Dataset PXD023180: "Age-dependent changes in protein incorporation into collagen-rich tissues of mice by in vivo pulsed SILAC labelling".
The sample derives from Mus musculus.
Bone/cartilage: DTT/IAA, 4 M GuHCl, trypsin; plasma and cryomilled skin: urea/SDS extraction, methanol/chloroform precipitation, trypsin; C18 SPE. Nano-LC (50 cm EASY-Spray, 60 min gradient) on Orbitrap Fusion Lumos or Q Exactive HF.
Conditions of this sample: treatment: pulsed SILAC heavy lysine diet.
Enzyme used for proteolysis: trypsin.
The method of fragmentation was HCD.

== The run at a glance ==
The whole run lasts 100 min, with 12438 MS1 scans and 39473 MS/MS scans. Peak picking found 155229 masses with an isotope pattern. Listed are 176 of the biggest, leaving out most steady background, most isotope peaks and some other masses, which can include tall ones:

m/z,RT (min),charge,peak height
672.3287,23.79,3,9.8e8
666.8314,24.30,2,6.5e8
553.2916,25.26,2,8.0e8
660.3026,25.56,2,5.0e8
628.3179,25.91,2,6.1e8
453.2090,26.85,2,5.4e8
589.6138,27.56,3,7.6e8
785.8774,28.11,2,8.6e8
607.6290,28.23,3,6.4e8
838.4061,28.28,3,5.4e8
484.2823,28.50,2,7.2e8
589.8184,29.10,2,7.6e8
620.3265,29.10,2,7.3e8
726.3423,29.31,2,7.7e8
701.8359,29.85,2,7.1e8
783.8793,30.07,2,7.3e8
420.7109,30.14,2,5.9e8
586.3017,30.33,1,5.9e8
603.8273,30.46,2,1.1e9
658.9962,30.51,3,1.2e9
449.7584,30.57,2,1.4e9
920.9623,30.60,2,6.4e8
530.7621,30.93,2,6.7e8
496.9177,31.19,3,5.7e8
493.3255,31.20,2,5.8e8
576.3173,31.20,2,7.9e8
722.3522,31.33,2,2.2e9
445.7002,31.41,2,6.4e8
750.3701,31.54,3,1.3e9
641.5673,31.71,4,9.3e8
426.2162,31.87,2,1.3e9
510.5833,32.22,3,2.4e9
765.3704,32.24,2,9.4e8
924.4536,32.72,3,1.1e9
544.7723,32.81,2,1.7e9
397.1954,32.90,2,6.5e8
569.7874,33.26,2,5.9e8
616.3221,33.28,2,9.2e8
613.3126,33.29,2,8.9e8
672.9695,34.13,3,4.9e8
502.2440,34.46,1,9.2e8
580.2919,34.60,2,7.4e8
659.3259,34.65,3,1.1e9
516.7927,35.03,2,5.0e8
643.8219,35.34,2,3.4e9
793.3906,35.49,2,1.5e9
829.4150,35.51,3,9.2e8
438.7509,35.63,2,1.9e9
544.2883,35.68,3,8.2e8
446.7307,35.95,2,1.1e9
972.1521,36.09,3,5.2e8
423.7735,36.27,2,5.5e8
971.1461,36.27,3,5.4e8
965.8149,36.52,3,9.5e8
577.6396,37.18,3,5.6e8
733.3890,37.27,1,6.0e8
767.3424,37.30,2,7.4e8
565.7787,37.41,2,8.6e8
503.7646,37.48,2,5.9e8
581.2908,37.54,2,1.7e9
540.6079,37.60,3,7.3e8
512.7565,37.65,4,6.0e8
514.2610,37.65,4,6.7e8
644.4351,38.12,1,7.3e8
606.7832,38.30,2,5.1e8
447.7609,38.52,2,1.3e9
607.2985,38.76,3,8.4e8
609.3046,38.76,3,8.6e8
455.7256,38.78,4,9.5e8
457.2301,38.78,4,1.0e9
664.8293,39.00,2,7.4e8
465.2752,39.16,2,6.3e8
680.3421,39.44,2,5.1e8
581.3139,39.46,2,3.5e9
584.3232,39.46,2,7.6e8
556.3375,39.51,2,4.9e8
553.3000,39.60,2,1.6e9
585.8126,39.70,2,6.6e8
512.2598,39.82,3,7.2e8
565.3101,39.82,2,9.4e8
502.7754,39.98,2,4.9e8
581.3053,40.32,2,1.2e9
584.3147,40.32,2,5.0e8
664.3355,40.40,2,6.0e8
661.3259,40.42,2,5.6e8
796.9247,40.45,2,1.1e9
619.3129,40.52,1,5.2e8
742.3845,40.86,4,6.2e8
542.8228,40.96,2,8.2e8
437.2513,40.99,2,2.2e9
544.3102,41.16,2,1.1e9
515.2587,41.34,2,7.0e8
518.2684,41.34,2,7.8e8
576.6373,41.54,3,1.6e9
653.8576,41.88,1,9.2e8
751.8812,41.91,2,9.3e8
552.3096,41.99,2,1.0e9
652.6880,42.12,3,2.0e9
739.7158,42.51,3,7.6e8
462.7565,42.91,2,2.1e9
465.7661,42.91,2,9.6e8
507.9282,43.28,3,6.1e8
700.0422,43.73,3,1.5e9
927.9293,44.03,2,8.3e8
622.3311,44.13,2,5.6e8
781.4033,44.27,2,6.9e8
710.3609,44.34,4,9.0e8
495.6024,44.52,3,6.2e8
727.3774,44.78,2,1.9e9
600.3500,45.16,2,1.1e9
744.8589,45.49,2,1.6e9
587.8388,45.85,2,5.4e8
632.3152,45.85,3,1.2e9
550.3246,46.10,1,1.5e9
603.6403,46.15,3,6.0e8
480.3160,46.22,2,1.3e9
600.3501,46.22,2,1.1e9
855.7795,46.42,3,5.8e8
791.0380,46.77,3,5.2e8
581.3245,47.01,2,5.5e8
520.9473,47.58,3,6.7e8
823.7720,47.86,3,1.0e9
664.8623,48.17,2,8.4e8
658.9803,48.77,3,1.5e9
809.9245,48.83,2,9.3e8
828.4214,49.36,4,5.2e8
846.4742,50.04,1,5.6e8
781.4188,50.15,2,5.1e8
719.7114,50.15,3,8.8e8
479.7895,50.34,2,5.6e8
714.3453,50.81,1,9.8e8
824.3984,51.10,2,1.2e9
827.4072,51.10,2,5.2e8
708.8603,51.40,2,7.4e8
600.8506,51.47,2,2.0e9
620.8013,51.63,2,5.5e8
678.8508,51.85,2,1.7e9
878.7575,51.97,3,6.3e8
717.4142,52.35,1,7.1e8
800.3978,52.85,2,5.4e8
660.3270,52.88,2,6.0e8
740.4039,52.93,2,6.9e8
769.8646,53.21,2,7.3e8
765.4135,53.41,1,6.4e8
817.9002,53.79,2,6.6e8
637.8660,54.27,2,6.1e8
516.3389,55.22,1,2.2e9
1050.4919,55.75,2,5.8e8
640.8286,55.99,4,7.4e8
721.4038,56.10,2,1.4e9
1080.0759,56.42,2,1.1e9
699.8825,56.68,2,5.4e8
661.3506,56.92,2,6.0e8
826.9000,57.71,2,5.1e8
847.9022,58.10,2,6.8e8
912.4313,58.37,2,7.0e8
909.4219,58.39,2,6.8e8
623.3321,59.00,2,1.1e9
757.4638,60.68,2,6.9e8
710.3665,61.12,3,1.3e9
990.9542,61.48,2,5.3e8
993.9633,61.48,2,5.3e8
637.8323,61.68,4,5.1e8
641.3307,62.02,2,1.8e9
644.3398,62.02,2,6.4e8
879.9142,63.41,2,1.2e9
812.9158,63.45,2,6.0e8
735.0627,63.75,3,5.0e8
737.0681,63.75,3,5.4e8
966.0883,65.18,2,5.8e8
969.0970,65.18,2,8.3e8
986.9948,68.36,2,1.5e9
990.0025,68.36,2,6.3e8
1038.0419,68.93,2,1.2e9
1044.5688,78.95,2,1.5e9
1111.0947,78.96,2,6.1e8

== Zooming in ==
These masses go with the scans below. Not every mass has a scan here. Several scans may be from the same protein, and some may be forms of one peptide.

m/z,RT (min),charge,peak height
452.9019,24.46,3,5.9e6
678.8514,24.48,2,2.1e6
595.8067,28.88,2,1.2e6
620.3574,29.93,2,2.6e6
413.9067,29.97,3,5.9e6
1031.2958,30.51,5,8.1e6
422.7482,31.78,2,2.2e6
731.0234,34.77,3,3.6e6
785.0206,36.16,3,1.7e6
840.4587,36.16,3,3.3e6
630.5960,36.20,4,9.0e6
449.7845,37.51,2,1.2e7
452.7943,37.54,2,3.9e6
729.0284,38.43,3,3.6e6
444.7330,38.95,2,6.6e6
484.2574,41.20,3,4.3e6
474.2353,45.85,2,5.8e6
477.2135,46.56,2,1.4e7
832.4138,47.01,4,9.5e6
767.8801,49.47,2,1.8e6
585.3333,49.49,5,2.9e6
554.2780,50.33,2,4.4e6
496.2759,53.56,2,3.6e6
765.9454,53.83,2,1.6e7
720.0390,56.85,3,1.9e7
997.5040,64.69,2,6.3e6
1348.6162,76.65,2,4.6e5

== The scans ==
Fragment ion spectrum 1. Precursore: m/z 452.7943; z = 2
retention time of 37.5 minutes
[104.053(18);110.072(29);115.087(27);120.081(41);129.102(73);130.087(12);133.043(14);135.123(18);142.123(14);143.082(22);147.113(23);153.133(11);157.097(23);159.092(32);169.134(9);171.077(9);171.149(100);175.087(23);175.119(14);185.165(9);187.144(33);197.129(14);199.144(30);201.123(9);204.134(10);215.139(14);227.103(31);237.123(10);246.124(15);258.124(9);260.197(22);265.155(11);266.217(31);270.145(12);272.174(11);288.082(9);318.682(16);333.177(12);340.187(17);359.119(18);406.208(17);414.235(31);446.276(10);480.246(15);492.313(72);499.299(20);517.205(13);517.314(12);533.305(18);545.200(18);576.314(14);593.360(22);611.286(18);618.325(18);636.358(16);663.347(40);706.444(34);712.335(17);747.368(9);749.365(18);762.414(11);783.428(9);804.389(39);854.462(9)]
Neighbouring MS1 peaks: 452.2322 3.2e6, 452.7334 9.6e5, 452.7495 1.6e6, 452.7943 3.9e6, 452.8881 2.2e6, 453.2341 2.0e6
First choice: VVITPEIK(+6)
Estimated probability: 99%
Assignments: 153.13 y1; 266.22 y2; 492.31 y4; 593.36 y5; 706.44 y6; 199.14 b2; 135.12 y1-H2O; 171.15 a2; 340.19 internal PEI

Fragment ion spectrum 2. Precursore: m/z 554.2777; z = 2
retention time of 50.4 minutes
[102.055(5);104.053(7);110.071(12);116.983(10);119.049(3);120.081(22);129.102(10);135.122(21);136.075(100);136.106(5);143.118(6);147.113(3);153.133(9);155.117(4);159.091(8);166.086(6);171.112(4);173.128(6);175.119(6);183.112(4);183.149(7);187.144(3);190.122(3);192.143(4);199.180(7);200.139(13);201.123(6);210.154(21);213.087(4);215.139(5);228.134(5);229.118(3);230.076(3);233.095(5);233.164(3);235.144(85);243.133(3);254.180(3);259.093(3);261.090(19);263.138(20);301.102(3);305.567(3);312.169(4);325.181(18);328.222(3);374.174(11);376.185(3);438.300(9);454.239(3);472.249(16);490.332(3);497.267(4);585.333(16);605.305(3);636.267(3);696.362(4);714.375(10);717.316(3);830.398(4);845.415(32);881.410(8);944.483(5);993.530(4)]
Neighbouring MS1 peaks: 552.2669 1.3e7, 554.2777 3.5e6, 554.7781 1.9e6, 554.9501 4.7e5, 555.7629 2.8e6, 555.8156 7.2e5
First choice: YVMELFDGK(+6)
Estimated probability: 99%
Assignments: 153.13 y1; 210.15 y2; 325.18 y3; 472.25 y4; 585.33 y5; 714.38 y6; 845.42 y7; 944.48 y8; 263.14 b2; 135.12 y1-H2O; 136.11 y1-NH3; 192.14 y2-H2O; 454.24 y4-H2O; 696.36 y6-H2O; 235.14 a2; 215.14 internal EL-CO; 233.10 internal ME-CO; 243.13 internal EL; 261.09 internal ME; 374.17 internal MEL; 376.19 internal LFD; 102.06 E immonium; 104.05 M immonium; 120.08 F immonium; 136.08 Y immonium

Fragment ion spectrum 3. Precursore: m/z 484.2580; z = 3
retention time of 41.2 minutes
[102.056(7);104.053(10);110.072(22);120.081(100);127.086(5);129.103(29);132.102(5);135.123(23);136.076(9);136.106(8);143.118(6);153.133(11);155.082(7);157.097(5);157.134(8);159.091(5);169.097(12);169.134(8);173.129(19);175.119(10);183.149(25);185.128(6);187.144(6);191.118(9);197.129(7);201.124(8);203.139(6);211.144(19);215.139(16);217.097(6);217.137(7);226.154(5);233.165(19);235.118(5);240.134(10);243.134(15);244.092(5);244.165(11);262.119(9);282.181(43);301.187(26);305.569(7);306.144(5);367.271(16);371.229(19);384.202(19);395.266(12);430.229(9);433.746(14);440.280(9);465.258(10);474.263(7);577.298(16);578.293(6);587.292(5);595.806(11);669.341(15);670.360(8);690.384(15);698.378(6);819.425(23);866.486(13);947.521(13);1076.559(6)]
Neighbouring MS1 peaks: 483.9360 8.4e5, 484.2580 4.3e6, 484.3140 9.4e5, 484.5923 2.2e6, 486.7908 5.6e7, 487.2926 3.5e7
First choice: IFNEKEIFEGPK
Estimated probability: 99%
Assignments: 244.17 y2; 301.19 y3; 430.23 y4; 577.30 y5; 690.38 y6; 819.43 y7; 947.52 y8; 474.26 y8²⁺; 1076.56 y9; 595.81 y10²⁺; 669.34 y11²⁺; 129.10 y1-H2O; 226.15 y2-H2O; 465.26 y8-H2O²⁺; 587.29 y10-NH3²⁺; 233.17 a2; 371.23 internal KEI; 102.06 E immonium; 120.08 F immonium

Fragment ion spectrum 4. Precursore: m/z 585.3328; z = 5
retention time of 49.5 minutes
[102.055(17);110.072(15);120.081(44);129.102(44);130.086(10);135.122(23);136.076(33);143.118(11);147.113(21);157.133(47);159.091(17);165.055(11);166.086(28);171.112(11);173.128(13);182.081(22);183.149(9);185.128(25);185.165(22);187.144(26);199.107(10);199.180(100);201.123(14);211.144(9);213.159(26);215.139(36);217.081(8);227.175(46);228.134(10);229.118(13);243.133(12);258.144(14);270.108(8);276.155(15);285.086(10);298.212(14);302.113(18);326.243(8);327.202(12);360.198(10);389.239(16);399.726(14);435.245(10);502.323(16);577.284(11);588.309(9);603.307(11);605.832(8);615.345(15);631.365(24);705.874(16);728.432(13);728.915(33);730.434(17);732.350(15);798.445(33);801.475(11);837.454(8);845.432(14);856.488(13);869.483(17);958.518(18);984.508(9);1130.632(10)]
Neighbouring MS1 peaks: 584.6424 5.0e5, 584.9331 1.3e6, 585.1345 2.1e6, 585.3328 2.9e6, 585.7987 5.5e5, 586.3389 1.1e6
First choice: LLALSQEHKFPTVPTKSELAVEILEK selected as M+2
Estimated probability: 70%
Close rivals: LLALSQ(deam)EHKFPTVPTKSELAVEILEK selected as M+1 - 15%
The extra dalton could be deamidation or an isotope peak.
Assignments (first sequence): 147.11 y1; 276.16 y2; 389.24 y3; 502.32 y4; 631.37 y5; 730.43 y6; 801.48 y7; 1130.63 y10; 728.92 y13²⁺; 837.45 y22³⁺; 227.18 b2; 298.21 b3; 129.10 y1-H2O; 130.09 y1-NH3; 258.14 y2-H2O; 199.18 a2; 327.20 internal PTK; 102.06 E immonium; 110.07 H immonium; 120.08 F immonium

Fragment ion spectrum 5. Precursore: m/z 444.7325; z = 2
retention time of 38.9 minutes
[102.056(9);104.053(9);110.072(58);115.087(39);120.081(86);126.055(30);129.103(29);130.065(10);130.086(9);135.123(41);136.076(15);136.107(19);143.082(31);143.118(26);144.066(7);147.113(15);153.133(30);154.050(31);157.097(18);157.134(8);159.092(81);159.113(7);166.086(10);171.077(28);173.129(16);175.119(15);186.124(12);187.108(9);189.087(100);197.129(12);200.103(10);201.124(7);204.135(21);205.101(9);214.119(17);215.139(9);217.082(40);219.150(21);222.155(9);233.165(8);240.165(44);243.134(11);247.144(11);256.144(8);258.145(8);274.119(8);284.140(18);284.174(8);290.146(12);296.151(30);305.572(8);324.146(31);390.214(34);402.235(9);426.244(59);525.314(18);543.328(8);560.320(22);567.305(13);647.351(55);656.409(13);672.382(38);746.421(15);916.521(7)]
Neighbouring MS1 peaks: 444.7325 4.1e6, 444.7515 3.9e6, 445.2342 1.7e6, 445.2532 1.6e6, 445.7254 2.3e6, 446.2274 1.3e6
First choice: SEFVWSK(+6)
Estimated probability: 99%
Assignments: 153.13 y1; 240.17 y2; 426.24 y3; 525.31 y4; 672.38 y5; 217.08 b2; 135.12 y1-H2O; 136.11 y1-NH3; 222.16 y2-H2O; 189.09 a2; 102.06 E immonium; 120.08 F immonium; 159.09 W immonium

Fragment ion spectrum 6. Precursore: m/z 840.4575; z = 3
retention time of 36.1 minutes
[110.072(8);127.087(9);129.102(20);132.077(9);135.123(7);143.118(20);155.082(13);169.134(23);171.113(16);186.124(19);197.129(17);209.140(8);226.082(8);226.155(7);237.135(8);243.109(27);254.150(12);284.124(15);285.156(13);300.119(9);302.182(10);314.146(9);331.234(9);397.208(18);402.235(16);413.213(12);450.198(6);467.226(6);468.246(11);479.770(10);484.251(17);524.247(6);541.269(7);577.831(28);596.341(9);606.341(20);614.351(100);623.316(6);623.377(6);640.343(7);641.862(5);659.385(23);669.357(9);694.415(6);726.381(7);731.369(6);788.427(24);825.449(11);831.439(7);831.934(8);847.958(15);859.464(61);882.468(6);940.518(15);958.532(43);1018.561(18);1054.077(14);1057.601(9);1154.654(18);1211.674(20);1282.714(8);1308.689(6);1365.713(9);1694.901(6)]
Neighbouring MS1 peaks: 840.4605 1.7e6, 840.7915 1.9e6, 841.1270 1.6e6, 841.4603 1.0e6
First choice: AVNQAGVGKPSDLAGPVVAETRPGTK
Estimated probability: 99%
Assignments: 402.24 y4; 659.39 y6; 788.43 y7; 859.46 y8; 958.53 y9; 479.77 y9²⁺; 1057.60 y10; 1154.65 y11; 577.83 y11²⁺; 1211.67 y12; 606.34 y12²⁺; 1282.71 y13; 641.86 y13²⁺; 1694.90 y17; 847.96 y17²⁺; 940.52 y19²⁺; 1018.56 y21²⁺; 1054.08 y22²⁺; 171.11 b2; 285.16 b3; 413.21 b4; 484.25 b5; 541.27 b6; 640.34 b7; 1308.69 b14; 1365.71 b15; 129.10 y1-H2O; 467.23 b5-NH3; 524.25 b6-NH3; 623.32 b7-NH3; 143.12 a2; 127.09 internal GP-CO; 155.08 internal GP; 169.13 internal PV-CO; 186.12 internal GK; 197.13 internal PV; 226.16 internal KP; 243.11 internal NQ; 254.15 internal GPV; 300.12 internal PSD; 314.15 internal NQA

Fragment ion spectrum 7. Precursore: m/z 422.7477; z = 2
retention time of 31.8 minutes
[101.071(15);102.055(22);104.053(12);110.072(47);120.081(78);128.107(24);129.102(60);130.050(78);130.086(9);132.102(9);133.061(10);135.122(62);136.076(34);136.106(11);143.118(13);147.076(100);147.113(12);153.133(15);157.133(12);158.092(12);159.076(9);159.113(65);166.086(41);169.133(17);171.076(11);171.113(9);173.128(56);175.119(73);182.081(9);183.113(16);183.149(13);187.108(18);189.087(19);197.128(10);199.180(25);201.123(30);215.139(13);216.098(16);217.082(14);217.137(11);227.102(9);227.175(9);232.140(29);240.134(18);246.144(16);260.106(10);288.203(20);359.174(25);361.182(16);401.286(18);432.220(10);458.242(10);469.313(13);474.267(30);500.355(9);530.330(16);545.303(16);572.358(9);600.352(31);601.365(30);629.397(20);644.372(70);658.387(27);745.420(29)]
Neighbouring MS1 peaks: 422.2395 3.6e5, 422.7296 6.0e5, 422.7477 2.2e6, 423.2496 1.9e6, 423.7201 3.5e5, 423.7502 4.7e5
First choice: VTGLIEGR
Estimated probability: 99%
Assignments: 175.12 y1; 232.14 y2; 361.18 y3; 474.27 y4; 644.37 y6; 745.42 y7; 201.12 b2; 158.09 y1-NH3; 183.11 b2-H2O; 240.13 b3-H2O; 173.13 a2; 102.06 E immonium

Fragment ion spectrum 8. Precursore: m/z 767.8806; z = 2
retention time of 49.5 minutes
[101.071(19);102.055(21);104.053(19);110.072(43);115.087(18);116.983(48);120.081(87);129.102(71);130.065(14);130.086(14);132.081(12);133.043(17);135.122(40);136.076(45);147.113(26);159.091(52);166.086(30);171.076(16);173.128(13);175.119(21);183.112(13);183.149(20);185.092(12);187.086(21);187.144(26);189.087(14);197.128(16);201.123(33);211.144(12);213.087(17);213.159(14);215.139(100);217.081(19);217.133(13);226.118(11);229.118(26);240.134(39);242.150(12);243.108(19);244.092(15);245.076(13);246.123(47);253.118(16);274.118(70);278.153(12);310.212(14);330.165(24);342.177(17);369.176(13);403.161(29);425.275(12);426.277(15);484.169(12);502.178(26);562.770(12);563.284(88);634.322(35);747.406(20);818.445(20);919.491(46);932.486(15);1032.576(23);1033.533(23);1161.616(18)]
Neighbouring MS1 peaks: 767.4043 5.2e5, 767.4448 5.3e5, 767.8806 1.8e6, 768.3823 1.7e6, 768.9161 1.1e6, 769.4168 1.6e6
First choice: SWEVTGEC(cam)NVLLK
Estimated probability: 75%
Assignments: 147.11 y1; 932.49 y8; 1033.53 y9; 274.12 b2; 403.16 b3; 129.10 y1-H2O; 130.09 y1-NH3; 246.12 a2; 102.06 E immonium; 133.04 C(cam) immonium; 159.09 W immonium

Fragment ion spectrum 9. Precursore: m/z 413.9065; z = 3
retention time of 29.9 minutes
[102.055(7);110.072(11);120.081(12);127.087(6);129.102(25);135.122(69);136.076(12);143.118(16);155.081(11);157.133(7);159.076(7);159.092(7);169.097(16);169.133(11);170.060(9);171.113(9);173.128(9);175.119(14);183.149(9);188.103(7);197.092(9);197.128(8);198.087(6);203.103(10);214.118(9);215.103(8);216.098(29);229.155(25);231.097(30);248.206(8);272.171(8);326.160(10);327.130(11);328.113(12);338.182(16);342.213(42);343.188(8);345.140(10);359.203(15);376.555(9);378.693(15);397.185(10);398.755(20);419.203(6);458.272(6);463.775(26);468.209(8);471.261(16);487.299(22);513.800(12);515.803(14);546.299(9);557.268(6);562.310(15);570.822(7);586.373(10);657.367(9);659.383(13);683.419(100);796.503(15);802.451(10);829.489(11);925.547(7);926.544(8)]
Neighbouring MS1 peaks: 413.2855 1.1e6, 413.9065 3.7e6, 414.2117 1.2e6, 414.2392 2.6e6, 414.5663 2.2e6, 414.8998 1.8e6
First choice: VNTELPVKSPR
Estimated probability: 99%
Assignments: 175.12 y1; 272.17 y2; 359.20 y3; 487.30 y4; 586.37 y5; 683.42 y6; 342.21 y6²⁺; 796.50 y7; 398.76 y7²⁺; 925.55 y8; 513.80 y9²⁺; 570.82 y10²⁺; 214.12 b2; 562.31 y10-NH3²⁺; 197.09 b2-NH3; 327.13 internal NTE-H2O; 345.14 internal NTE; 102.06 E immonium

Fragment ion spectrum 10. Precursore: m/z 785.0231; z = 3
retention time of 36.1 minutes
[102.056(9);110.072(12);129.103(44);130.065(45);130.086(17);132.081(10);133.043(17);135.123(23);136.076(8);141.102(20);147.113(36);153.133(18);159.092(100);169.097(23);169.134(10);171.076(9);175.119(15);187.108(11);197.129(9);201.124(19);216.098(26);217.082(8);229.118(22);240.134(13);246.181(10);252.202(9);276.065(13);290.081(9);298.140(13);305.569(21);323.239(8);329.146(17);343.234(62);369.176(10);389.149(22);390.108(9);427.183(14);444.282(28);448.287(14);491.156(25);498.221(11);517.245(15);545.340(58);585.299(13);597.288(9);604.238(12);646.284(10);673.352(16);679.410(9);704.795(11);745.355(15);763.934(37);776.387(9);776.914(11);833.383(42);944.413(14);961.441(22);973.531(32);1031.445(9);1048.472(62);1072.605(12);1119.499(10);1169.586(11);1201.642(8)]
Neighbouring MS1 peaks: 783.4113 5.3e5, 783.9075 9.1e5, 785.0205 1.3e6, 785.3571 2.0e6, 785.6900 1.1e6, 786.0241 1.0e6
First choice: IDKC(cam)EVGTDTWSQC(cam)NDTPVK
Estimated probability: 99%
Assignments: 147.11 y1; 246.18 y2; 343.23 y3; 444.28 y4; 673.35 y6; 833.38 y7; 961.44 y8; 1048.47 y9; 229.12 b2; 517.25 b4; 646.28 b5; 745.36 b6; 1119.50 b10; 129.10 y1-H2O; 130.09 y1-NH3; 944.41 y8-NH3; 1031.45 y9-NH3; 201.12 a2; 169.13 internal PV-CO; 197.13 internal PV; 216.10 internal SQ; 217.08 internal TD; 290.08 internal C(cam)E; 389.15 internal C(cam)EV; 390.11 internal C(cam)ND; 491.16 internal C(cam)NDT; 102.06 E immonium; 133.04 C(cam) immonium; 159.09 W immonium

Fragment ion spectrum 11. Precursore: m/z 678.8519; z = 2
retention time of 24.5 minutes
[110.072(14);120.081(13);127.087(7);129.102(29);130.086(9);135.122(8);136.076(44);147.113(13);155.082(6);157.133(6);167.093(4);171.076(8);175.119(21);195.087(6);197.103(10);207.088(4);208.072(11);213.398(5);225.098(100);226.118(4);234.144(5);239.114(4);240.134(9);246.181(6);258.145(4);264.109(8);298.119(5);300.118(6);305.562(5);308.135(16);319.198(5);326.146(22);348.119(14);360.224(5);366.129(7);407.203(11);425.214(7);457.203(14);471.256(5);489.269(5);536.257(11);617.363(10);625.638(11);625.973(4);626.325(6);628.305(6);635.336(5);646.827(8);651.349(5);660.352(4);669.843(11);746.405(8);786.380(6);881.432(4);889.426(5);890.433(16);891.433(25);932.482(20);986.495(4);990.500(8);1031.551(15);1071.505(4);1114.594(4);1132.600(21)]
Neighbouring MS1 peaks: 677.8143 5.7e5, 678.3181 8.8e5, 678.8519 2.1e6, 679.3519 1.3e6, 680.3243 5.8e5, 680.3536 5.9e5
First choice: SHTVWEKENVK
Estimated probability: 99%
Assignments: 147.11 y1; 246.18 y2; 360.22 y3; 489.27 y4; 617.36 y5; 746.41 y6; 932.48 y7; 1031.55 y8; 1132.60 y9; 635.34 y10²⁺; 225.10 b2; 326.15 b3; 425.21 b4; 129.10 y1-H2O; 130.09 y1-NH3; 471.26 y4-H2O; 1114.59 y9-H2O; 626.33 y10-H2O²⁺; 207.09 b2-H2O; 308.14 b3-H2O; 407.20 b4-H2O; 197.10 a2; 669.84 parent-H2O²⁺; 239.11 internal HT; 240.13 internal EK-H2O; 258.15 internal EK; 110.07 H immonium

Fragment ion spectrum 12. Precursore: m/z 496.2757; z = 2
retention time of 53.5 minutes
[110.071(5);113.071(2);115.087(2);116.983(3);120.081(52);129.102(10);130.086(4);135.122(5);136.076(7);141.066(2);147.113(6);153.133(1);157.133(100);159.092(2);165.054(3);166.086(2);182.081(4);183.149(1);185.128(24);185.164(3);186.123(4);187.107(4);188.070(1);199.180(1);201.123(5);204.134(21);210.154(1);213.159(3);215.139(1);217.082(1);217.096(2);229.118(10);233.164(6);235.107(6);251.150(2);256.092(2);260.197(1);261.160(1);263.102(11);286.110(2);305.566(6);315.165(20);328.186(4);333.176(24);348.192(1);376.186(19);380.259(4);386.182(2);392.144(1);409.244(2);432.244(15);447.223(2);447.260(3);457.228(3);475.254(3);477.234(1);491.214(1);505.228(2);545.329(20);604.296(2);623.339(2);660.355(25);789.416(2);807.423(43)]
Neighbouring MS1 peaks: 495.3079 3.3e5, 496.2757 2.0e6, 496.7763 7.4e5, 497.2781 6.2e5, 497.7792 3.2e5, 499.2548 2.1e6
First choice: ALFDLVEGK
Estimated probability: 99%
Assignments: 147.11 y1; 204.13 y2; 333.18 y3; 432.24 y4; 545.33 y5; 660.36 y6; 807.42 y7; 185.13 b2; 447.22 b4; 129.10 y1-H2O; 130.09 y1-NH3; 186.12 y2-H2O; 187.11 y2-NH3; 315.17 y3-H2O; 789.42 y7-H2O; 157.13 a2; 185.16 internal LV-CO; 201.12 internal DL-CO; 213.16 internal LV; 229.12 internal DL; 233.16 internal LF-CO; 235.11 internal FD-CO; 261.16 internal LF; 263.10 internal FD; 328.19 internal DLV; 376.19 internal LFD; 457.23 internal DLVE; 475.25 internal FDLV; 120.08 F immonium

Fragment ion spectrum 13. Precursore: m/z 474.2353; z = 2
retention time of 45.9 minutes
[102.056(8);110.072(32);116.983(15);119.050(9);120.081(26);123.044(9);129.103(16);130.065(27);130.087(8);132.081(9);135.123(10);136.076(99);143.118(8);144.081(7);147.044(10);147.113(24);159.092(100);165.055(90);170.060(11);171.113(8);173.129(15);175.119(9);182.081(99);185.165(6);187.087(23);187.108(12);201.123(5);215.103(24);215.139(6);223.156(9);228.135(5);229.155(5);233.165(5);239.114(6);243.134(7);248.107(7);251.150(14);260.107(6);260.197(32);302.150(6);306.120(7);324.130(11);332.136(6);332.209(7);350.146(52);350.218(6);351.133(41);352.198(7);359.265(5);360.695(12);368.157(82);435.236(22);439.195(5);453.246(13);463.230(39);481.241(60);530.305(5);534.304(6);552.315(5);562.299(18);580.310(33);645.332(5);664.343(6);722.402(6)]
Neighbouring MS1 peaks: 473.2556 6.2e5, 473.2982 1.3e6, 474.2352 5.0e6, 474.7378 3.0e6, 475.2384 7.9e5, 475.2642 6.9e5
First choice: ETHIVWY
Estimated probability: 85%
Assignments: 182.08 y1; 368.16 b3; 481.24 b4; 580.31 b5; 350.15 b3-H2O; 463.23 b4-H2O; 562.30 b5-H2O; 102.06 a1; 453.25 a4; 552.32 a5; 223.16 internal HI-CO; 239.11 internal TH; 251.15 internal HI; 350.22 internal HIV; 352.20 internal THI; 110.07 H immonium; 136.08 Y immonium; 159.09 W immonium

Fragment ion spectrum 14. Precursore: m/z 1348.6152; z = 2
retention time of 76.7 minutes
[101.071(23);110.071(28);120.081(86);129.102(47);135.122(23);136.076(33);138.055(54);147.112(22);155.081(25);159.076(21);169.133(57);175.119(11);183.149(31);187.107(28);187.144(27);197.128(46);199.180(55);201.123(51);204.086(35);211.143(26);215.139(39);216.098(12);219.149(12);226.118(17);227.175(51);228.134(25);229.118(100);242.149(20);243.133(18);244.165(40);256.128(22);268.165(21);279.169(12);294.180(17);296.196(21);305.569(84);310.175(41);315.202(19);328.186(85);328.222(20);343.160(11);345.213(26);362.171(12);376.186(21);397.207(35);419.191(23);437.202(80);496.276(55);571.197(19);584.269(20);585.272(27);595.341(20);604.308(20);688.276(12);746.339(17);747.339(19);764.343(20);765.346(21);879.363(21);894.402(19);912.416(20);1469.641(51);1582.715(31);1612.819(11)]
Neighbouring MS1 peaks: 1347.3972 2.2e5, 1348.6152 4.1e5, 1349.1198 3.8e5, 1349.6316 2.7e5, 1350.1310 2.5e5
First choice: EVVVSVDDDGVISLNFEC(cam)DQMTPK
Estimated probability: 90%
Assignments: 147.11 y1; 244.17 y2; 345.21 y3; 604.31 y5; 879.36 y7; 1469.64 y12; 1582.72 y13; 229.12 b2; 328.19 b3; 129.10 y1-H2O; 310.18 b3-H2O; 496.28 b5-H2O; 595.34 b6-H2O; 201.12 a2; 101.07 Q immonium; 120.08 F immonium

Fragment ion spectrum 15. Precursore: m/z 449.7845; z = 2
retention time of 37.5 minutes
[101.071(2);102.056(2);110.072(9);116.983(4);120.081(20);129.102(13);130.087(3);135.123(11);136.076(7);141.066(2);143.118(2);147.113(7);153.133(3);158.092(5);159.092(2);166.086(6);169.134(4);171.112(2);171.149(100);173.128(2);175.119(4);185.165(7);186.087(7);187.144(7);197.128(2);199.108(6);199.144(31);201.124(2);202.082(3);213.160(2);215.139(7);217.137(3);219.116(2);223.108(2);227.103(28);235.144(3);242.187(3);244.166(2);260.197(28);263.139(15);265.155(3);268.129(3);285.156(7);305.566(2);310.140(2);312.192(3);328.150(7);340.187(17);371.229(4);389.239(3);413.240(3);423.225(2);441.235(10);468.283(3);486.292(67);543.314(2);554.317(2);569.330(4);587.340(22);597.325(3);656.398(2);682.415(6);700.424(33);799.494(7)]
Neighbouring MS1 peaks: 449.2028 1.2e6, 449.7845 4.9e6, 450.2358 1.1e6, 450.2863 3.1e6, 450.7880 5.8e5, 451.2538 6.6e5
Compared with scan 1, the neutral mass is about 6.02 Da lighter. Shared peaks include scan 1's b2. Shifted by that mass: that scan's y1 to 147.11, y2 to 260.20, y4 to 486.29, y5 to 587.34, y6 to 700.42.
First choice: VVITPEIK
Estimated probability: 99%
Assignments: 147.11 y1; 260.20 y2; 389.24 y3; 486.29 y4; 587.34 y5; 700.42 y6; 799.49 y7; 199.14 b2; 129.10 y1-H2O; 130.09 y1-NH3; 242.19 y2-H2O; 371.23 y3-H2O; 468.28 y4-H2O; 569.33 y5-H2O; 682.42 y6-H2O; 171.15 a2; 171.11 internal TP-CO; 185.17 internal VI-CO; 187.14 internal IT-CO; 197.13 internal IT-H2O; 199.11 internal TP; 213.16 internal VI; 215.14 internal IT; 227.10 internal PE; 310.14 internal TPE-H2O; 312.19 internal ITP; 328.15 internal TPE; 340.19 internal PEI; 441.24 internal ITPE; 102.06 E immonium

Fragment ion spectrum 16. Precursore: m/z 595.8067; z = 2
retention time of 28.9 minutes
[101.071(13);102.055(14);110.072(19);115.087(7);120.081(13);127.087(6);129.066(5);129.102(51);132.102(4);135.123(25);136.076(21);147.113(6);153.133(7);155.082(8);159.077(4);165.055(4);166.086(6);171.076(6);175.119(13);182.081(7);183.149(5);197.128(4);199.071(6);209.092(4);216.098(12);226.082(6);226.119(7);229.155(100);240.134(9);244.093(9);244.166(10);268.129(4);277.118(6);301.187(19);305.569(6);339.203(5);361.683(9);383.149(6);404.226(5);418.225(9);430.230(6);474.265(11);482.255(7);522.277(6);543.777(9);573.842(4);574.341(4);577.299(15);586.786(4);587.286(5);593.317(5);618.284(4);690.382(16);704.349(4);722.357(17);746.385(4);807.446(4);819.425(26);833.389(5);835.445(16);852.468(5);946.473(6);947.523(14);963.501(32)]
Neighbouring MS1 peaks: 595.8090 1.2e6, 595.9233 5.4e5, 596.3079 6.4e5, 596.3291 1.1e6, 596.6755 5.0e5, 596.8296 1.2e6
Compared with scan 3, this peptide measures about 260.15 Da lighter. The peaks in common include scan 3's y2, y3, y4, y5, y6, y7, y8 and y8²⁺.
First choice: NEKEIFEGPK
Estimated probability: 99%
Assignments: 147.11 y1; 244.17 y2; 301.19 y3; 430.23 y4; 577.30 y5; 690.38 y6; 819.43 y7; 947.52 y8; 474.27 y8²⁺; 244.09 b2; 129.10 y1-H2O; 226.08 b2-H2O; 216.10 a2; 102.06 E immonium; 120.08 F immonium

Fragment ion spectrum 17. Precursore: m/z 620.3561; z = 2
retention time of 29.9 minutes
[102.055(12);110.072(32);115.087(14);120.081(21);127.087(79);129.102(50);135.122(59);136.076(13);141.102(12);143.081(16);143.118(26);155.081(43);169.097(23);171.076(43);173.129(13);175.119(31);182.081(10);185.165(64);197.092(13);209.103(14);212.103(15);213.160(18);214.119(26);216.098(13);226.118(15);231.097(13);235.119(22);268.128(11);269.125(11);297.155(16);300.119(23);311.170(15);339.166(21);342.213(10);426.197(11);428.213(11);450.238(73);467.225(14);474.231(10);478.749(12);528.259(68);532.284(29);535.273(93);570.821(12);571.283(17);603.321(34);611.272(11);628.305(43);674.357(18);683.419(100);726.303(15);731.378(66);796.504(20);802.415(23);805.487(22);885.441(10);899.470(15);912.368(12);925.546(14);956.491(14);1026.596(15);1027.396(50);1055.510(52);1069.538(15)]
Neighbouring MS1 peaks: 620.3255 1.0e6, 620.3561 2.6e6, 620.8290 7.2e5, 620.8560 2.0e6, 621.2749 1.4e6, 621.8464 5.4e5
Same neutral mass as scan 9, in a different charge state and at about the same time. Shared peaks include scan 9's b2, y1, y6, y6²⁺, y7, y8 and y10²⁺.
First choice: VNTELPVKSPR
Estimated probability: 99%
Assignments: 175.12 y1; 683.42 y6; 342.21 y6²⁺; 796.50 y7; 925.55 y8; 1026.60 y9; 570.82 y10²⁺; 214.12 b2; 197.09 b2-NH3; 297.16 b3-H2O; 426.20 b4-H2O; 102.06 E immonium

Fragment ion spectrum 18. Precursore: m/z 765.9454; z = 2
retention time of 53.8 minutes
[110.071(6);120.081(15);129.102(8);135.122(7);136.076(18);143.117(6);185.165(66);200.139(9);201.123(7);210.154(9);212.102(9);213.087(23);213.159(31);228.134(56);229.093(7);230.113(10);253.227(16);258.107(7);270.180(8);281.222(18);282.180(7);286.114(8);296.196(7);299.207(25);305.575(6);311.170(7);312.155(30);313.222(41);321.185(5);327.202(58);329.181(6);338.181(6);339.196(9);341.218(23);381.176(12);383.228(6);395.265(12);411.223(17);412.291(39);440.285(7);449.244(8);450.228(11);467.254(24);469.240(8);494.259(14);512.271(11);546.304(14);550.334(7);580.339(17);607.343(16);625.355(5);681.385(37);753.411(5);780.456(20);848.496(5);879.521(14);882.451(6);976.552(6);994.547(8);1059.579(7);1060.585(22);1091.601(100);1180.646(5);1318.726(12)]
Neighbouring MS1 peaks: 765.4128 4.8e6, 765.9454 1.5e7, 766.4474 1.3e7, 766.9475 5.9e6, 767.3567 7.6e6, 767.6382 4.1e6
First choice: VLGGLPDVVTIQEGK(+6)
Estimated probability: 99%
Assignments: 210.15 y2; 339.20 y3; 467.25 y4; 580.34 y5; 681.39 y6; 780.46 y7; 879.52 y8; 994.55 y9; 1091.60 y10; 546.30 y10²⁺; 1318.73 y13; 213.16 b2; 270.18 b3; 327.20 b4; 440.29 b5; 135.12 y1-H2O; 321.19 y3-H2O; 449.24 y4-H2O; 450.23 y4-NH3; 185.17 a2; 299.21 a4; 412.29 a5; 201.12 internal VT; 213.09 internal PD; 228.13 internal LGG; 230.11 internal QE-CO; 258.11 internal QE; 312.16 internal PDV; 341.22 internal LGGL; 411.22 internal PDVV; 512.27 internal PDVVT; 625.36 internal PDVVTI

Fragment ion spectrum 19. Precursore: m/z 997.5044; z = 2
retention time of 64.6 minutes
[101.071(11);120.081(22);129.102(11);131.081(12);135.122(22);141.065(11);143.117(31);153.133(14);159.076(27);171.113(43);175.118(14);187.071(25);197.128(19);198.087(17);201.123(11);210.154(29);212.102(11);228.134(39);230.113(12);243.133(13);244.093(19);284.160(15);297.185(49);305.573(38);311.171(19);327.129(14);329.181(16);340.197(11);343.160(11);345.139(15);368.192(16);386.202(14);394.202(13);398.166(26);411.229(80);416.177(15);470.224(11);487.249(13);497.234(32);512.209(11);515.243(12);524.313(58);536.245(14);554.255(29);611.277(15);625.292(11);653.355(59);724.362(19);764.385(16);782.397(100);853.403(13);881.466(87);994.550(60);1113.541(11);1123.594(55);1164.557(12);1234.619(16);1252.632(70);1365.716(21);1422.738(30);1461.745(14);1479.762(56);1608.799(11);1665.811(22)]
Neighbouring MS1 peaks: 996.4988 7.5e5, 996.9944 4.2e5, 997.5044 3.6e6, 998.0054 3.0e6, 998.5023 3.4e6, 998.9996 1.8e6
First choice: VAGTGEGGLEELVEELNSGK(+6)
Estimated probability: 99%
Assignments: 153.13 y1; 210.15 y2; 297.19 y3; 411.23 y4; 524.31 y5; 653.36 y6; 782.40 y7; 881.47 y8; 994.55 y9; 1123.59 y10; 1252.63 y11; 1365.72 y12; 1422.74 y13; 1479.76 y14; 1608.80 y15; 1665.81 y16; 171.11 b2; 228.13 b3; 329.18 b4; 386.20 b5; 515.24 b6; 1113.54 b12; 135.12 y1-H2O; 394.20 y4-NH3; 764.39 y7-H2O; 1234.62 y11-H2O; 1461.75 y14-H2O; 311.17 b4-H2O; 368.19 b5-H2O; 497.23 b6-H2O; 554.26 b7-H2O; 611.28 b8-H2O; 724.36 b9-H2O; 853.40 b10-H2O; 143.12 a2; 487.25 a6; 131.08 internal GT-CO; 141.07 internal GT-H2O; 159.08 internal GT; 187.07 internal GE; 212.10 internal AGT-H2O; 230.11 internal AGT; 243.13 internal LE; 244.09 internal GEG; 345.14 internal GTGE

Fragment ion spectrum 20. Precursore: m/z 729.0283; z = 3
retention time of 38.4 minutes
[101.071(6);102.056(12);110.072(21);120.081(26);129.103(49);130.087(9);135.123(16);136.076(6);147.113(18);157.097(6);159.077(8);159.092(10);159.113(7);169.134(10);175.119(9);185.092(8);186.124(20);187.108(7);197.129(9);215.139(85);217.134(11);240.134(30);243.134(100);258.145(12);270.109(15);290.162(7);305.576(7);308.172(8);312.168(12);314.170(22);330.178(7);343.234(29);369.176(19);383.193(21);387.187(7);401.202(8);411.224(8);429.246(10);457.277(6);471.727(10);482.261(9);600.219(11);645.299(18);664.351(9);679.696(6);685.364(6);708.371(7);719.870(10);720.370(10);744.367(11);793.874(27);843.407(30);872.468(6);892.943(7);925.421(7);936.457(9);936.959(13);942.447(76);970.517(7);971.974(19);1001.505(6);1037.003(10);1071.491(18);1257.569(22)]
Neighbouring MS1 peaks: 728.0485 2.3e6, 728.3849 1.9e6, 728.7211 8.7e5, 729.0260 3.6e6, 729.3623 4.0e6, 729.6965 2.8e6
First choice: IEASVVGSGKWEPC(cam)NNNPVK
Estimated probability: 99%
Assignments: 147.11 y1; 343.23 y3; 457.28 y4; 685.36 y6; 942.45 y8; 471.73 y8²⁺; 1071.49 y9; 1257.57 y10; 793.87 y14²⁺; 843.41 y15²⁺; 892.94 y16²⁺; 936.46 y17²⁺; 971.97 y18²⁺; 243.13 b2; 314.17 b3; 401.20 b4; 129.10 y1-H2O; 130.09 y1-NH3; 925.42 y8-NH3; 383.19 b4-H2O; 482.26 b5-H2O; 215.14 a2; 157.10 internal VG; 159.08 internal AS; 159.11 internal SV-CO; 169.13 internal PV-CO; 186.12 internal GK; 187.11 internal SV; 197.13 internal PV; 240.13 internal ASV-H2O; 258.15 internal ASV; 330.18 internal GSGK; 387.19 internal EASV; 600.22 internal PC(cam)NNN; 102.06 E immonium; 159.09 W immonium; 936.96 y17²⁺ isotope

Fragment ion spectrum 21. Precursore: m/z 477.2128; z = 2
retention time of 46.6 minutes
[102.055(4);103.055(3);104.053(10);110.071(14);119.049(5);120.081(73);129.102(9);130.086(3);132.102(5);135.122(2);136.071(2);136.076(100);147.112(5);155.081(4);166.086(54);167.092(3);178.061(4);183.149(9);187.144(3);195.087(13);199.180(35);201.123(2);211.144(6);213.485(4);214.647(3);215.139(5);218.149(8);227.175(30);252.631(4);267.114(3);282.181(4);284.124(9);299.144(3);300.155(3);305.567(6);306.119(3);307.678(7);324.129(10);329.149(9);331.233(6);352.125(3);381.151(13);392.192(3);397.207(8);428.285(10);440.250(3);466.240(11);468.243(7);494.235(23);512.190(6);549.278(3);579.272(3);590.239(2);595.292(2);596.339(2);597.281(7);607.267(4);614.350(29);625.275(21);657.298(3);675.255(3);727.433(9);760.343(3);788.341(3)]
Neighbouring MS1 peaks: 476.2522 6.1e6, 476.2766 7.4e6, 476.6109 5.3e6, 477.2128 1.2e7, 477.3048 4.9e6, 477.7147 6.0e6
First choice: GHEGIMYF
Estimated probability: 99%
Assignments: 166.09 y1; 329.15 y2; 195.09 b2; 324.13 b3; 381.15 b4; 494.24 b5; 625.28 b6; 788.34 b7; 306.12 b3-H2O; 607.27 b6-H2O; 167.09 a2; 466.24 a5; 597.28 a6; 760.34 a7; 300.16 internal EGI; 102.06 E immonium; 104.05 M immonium; 110.07 H immonium; 120.08 F immonium; 136.08 Y immonium

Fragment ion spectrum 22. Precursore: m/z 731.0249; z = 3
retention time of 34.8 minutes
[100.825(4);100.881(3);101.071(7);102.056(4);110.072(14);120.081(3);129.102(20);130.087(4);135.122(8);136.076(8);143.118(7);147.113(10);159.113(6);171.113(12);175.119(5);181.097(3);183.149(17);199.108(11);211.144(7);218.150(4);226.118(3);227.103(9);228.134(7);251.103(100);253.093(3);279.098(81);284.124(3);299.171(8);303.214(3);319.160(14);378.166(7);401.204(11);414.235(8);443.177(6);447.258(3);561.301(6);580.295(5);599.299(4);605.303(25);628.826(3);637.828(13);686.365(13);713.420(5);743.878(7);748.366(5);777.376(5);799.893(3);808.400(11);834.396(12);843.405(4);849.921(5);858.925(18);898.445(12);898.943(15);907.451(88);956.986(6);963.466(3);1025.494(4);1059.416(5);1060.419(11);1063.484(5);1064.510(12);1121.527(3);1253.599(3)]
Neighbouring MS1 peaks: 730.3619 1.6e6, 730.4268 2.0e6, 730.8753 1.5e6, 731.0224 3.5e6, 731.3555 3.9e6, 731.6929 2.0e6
First choice: DYVPTEDSPRLEVENKGDK
Estimated probability: 99%
Assignments: 147.11 y1; 319.16 y3; 447.26 y4; 561.30 y5; 686.37 y12²⁺; 743.88 y13²⁺; 808.40 y14²⁺; 858.93 y15²⁺; 907.45 y16²⁺; 605.30 y16³⁺; 956.99 y17²⁺; 279.10 b2; 378.17 b3; 129.10 y1-H2O; 130.09 y1-NH3; 799.89 y14-NH3²⁺; 849.92 y15-H2O²⁺; 898.45 y16-H2O²⁺; 898.94 y16-NH3²⁺; 251.10 a2; 171.11 internal PT-CO; 181.10 internal PT-H2O; 199.11 internal PT; 443.18 internal PTED; 102.06 E immonium; 136.08 Y immonium

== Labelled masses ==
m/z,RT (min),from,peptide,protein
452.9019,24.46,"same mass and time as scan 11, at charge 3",SHTVWEKENVK,Myom1
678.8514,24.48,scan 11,SHTVWEKENVK,Myom1
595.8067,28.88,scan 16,NEKEIFEGPK,Myom1
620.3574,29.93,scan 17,VNTELPVKSPR,Myom1
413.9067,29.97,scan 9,VNTELPVKSPR,Myom1
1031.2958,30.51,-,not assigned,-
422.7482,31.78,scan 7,VTGLIEGR,Myom1
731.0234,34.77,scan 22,DYVPTEDSPRLEVENKGDK,Myom1
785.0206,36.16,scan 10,IDKC(cam)EVGTDTWSQC(cam)NDTPVK,Myom1
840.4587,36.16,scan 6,AVNQAGVGKPSDLAGPVVAETRPGTK,Myom1
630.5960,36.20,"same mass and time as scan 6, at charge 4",AVNQAGVGKPSDLAGPVVAETRPGTK,Myom1
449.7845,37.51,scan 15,VVITPEIK,Myom1
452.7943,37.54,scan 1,VVITPEIK(+6),Myom1
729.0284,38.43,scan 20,IEASVVGSGKWEPC(cam)NNNPVK,Myom1
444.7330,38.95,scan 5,SEFVWSK(+6),Myom1
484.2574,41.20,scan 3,IFNEKEIFEGPK,Myom1
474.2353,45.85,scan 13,ETHIVWY,Myom1
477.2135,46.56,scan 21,GHEGIMYF,Myom1
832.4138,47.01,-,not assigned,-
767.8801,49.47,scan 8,SWEVTGEC(cam)NVLLK (uncertain),"Myom1, if the peptide is right"
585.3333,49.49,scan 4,LLALSQEHKFPTVPTKSELAVEILEK selected as M+2 (uncertain),Myom1
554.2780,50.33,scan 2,YVMELFDGK(+6),Myom1
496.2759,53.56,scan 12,ALFDLVEGK,Myom1
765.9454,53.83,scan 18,VLGGLPDVVTIQEGK(+6),Myom1
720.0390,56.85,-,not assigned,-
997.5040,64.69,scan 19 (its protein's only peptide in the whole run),VAGTGEGGLEELVEELNSGK(+6),Dbnl (rests on one peptide)
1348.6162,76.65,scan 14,EVVVSVDDDGVISLNFEC(cam)DQMTPK,Myom1

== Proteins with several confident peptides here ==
- Scans 1, 2, 3, 4, 5, 6, 7, 9, 10, 11, 12, 13, 14, 15, 16, 17, 18, 20, 21 and 22: 18 peptides of Myomesin-1 (Myom1, Q62234). These scans cover residues 266-276, 408-415, 526-545, 551-558, 645-652, 666-676, 678-686, 753-772, 1099-1174, 1214-1239, 1260-1271, 1368-1374, 1511-1519 and 1556-1570 of its 1667 residues. Scan 8 may belong here too.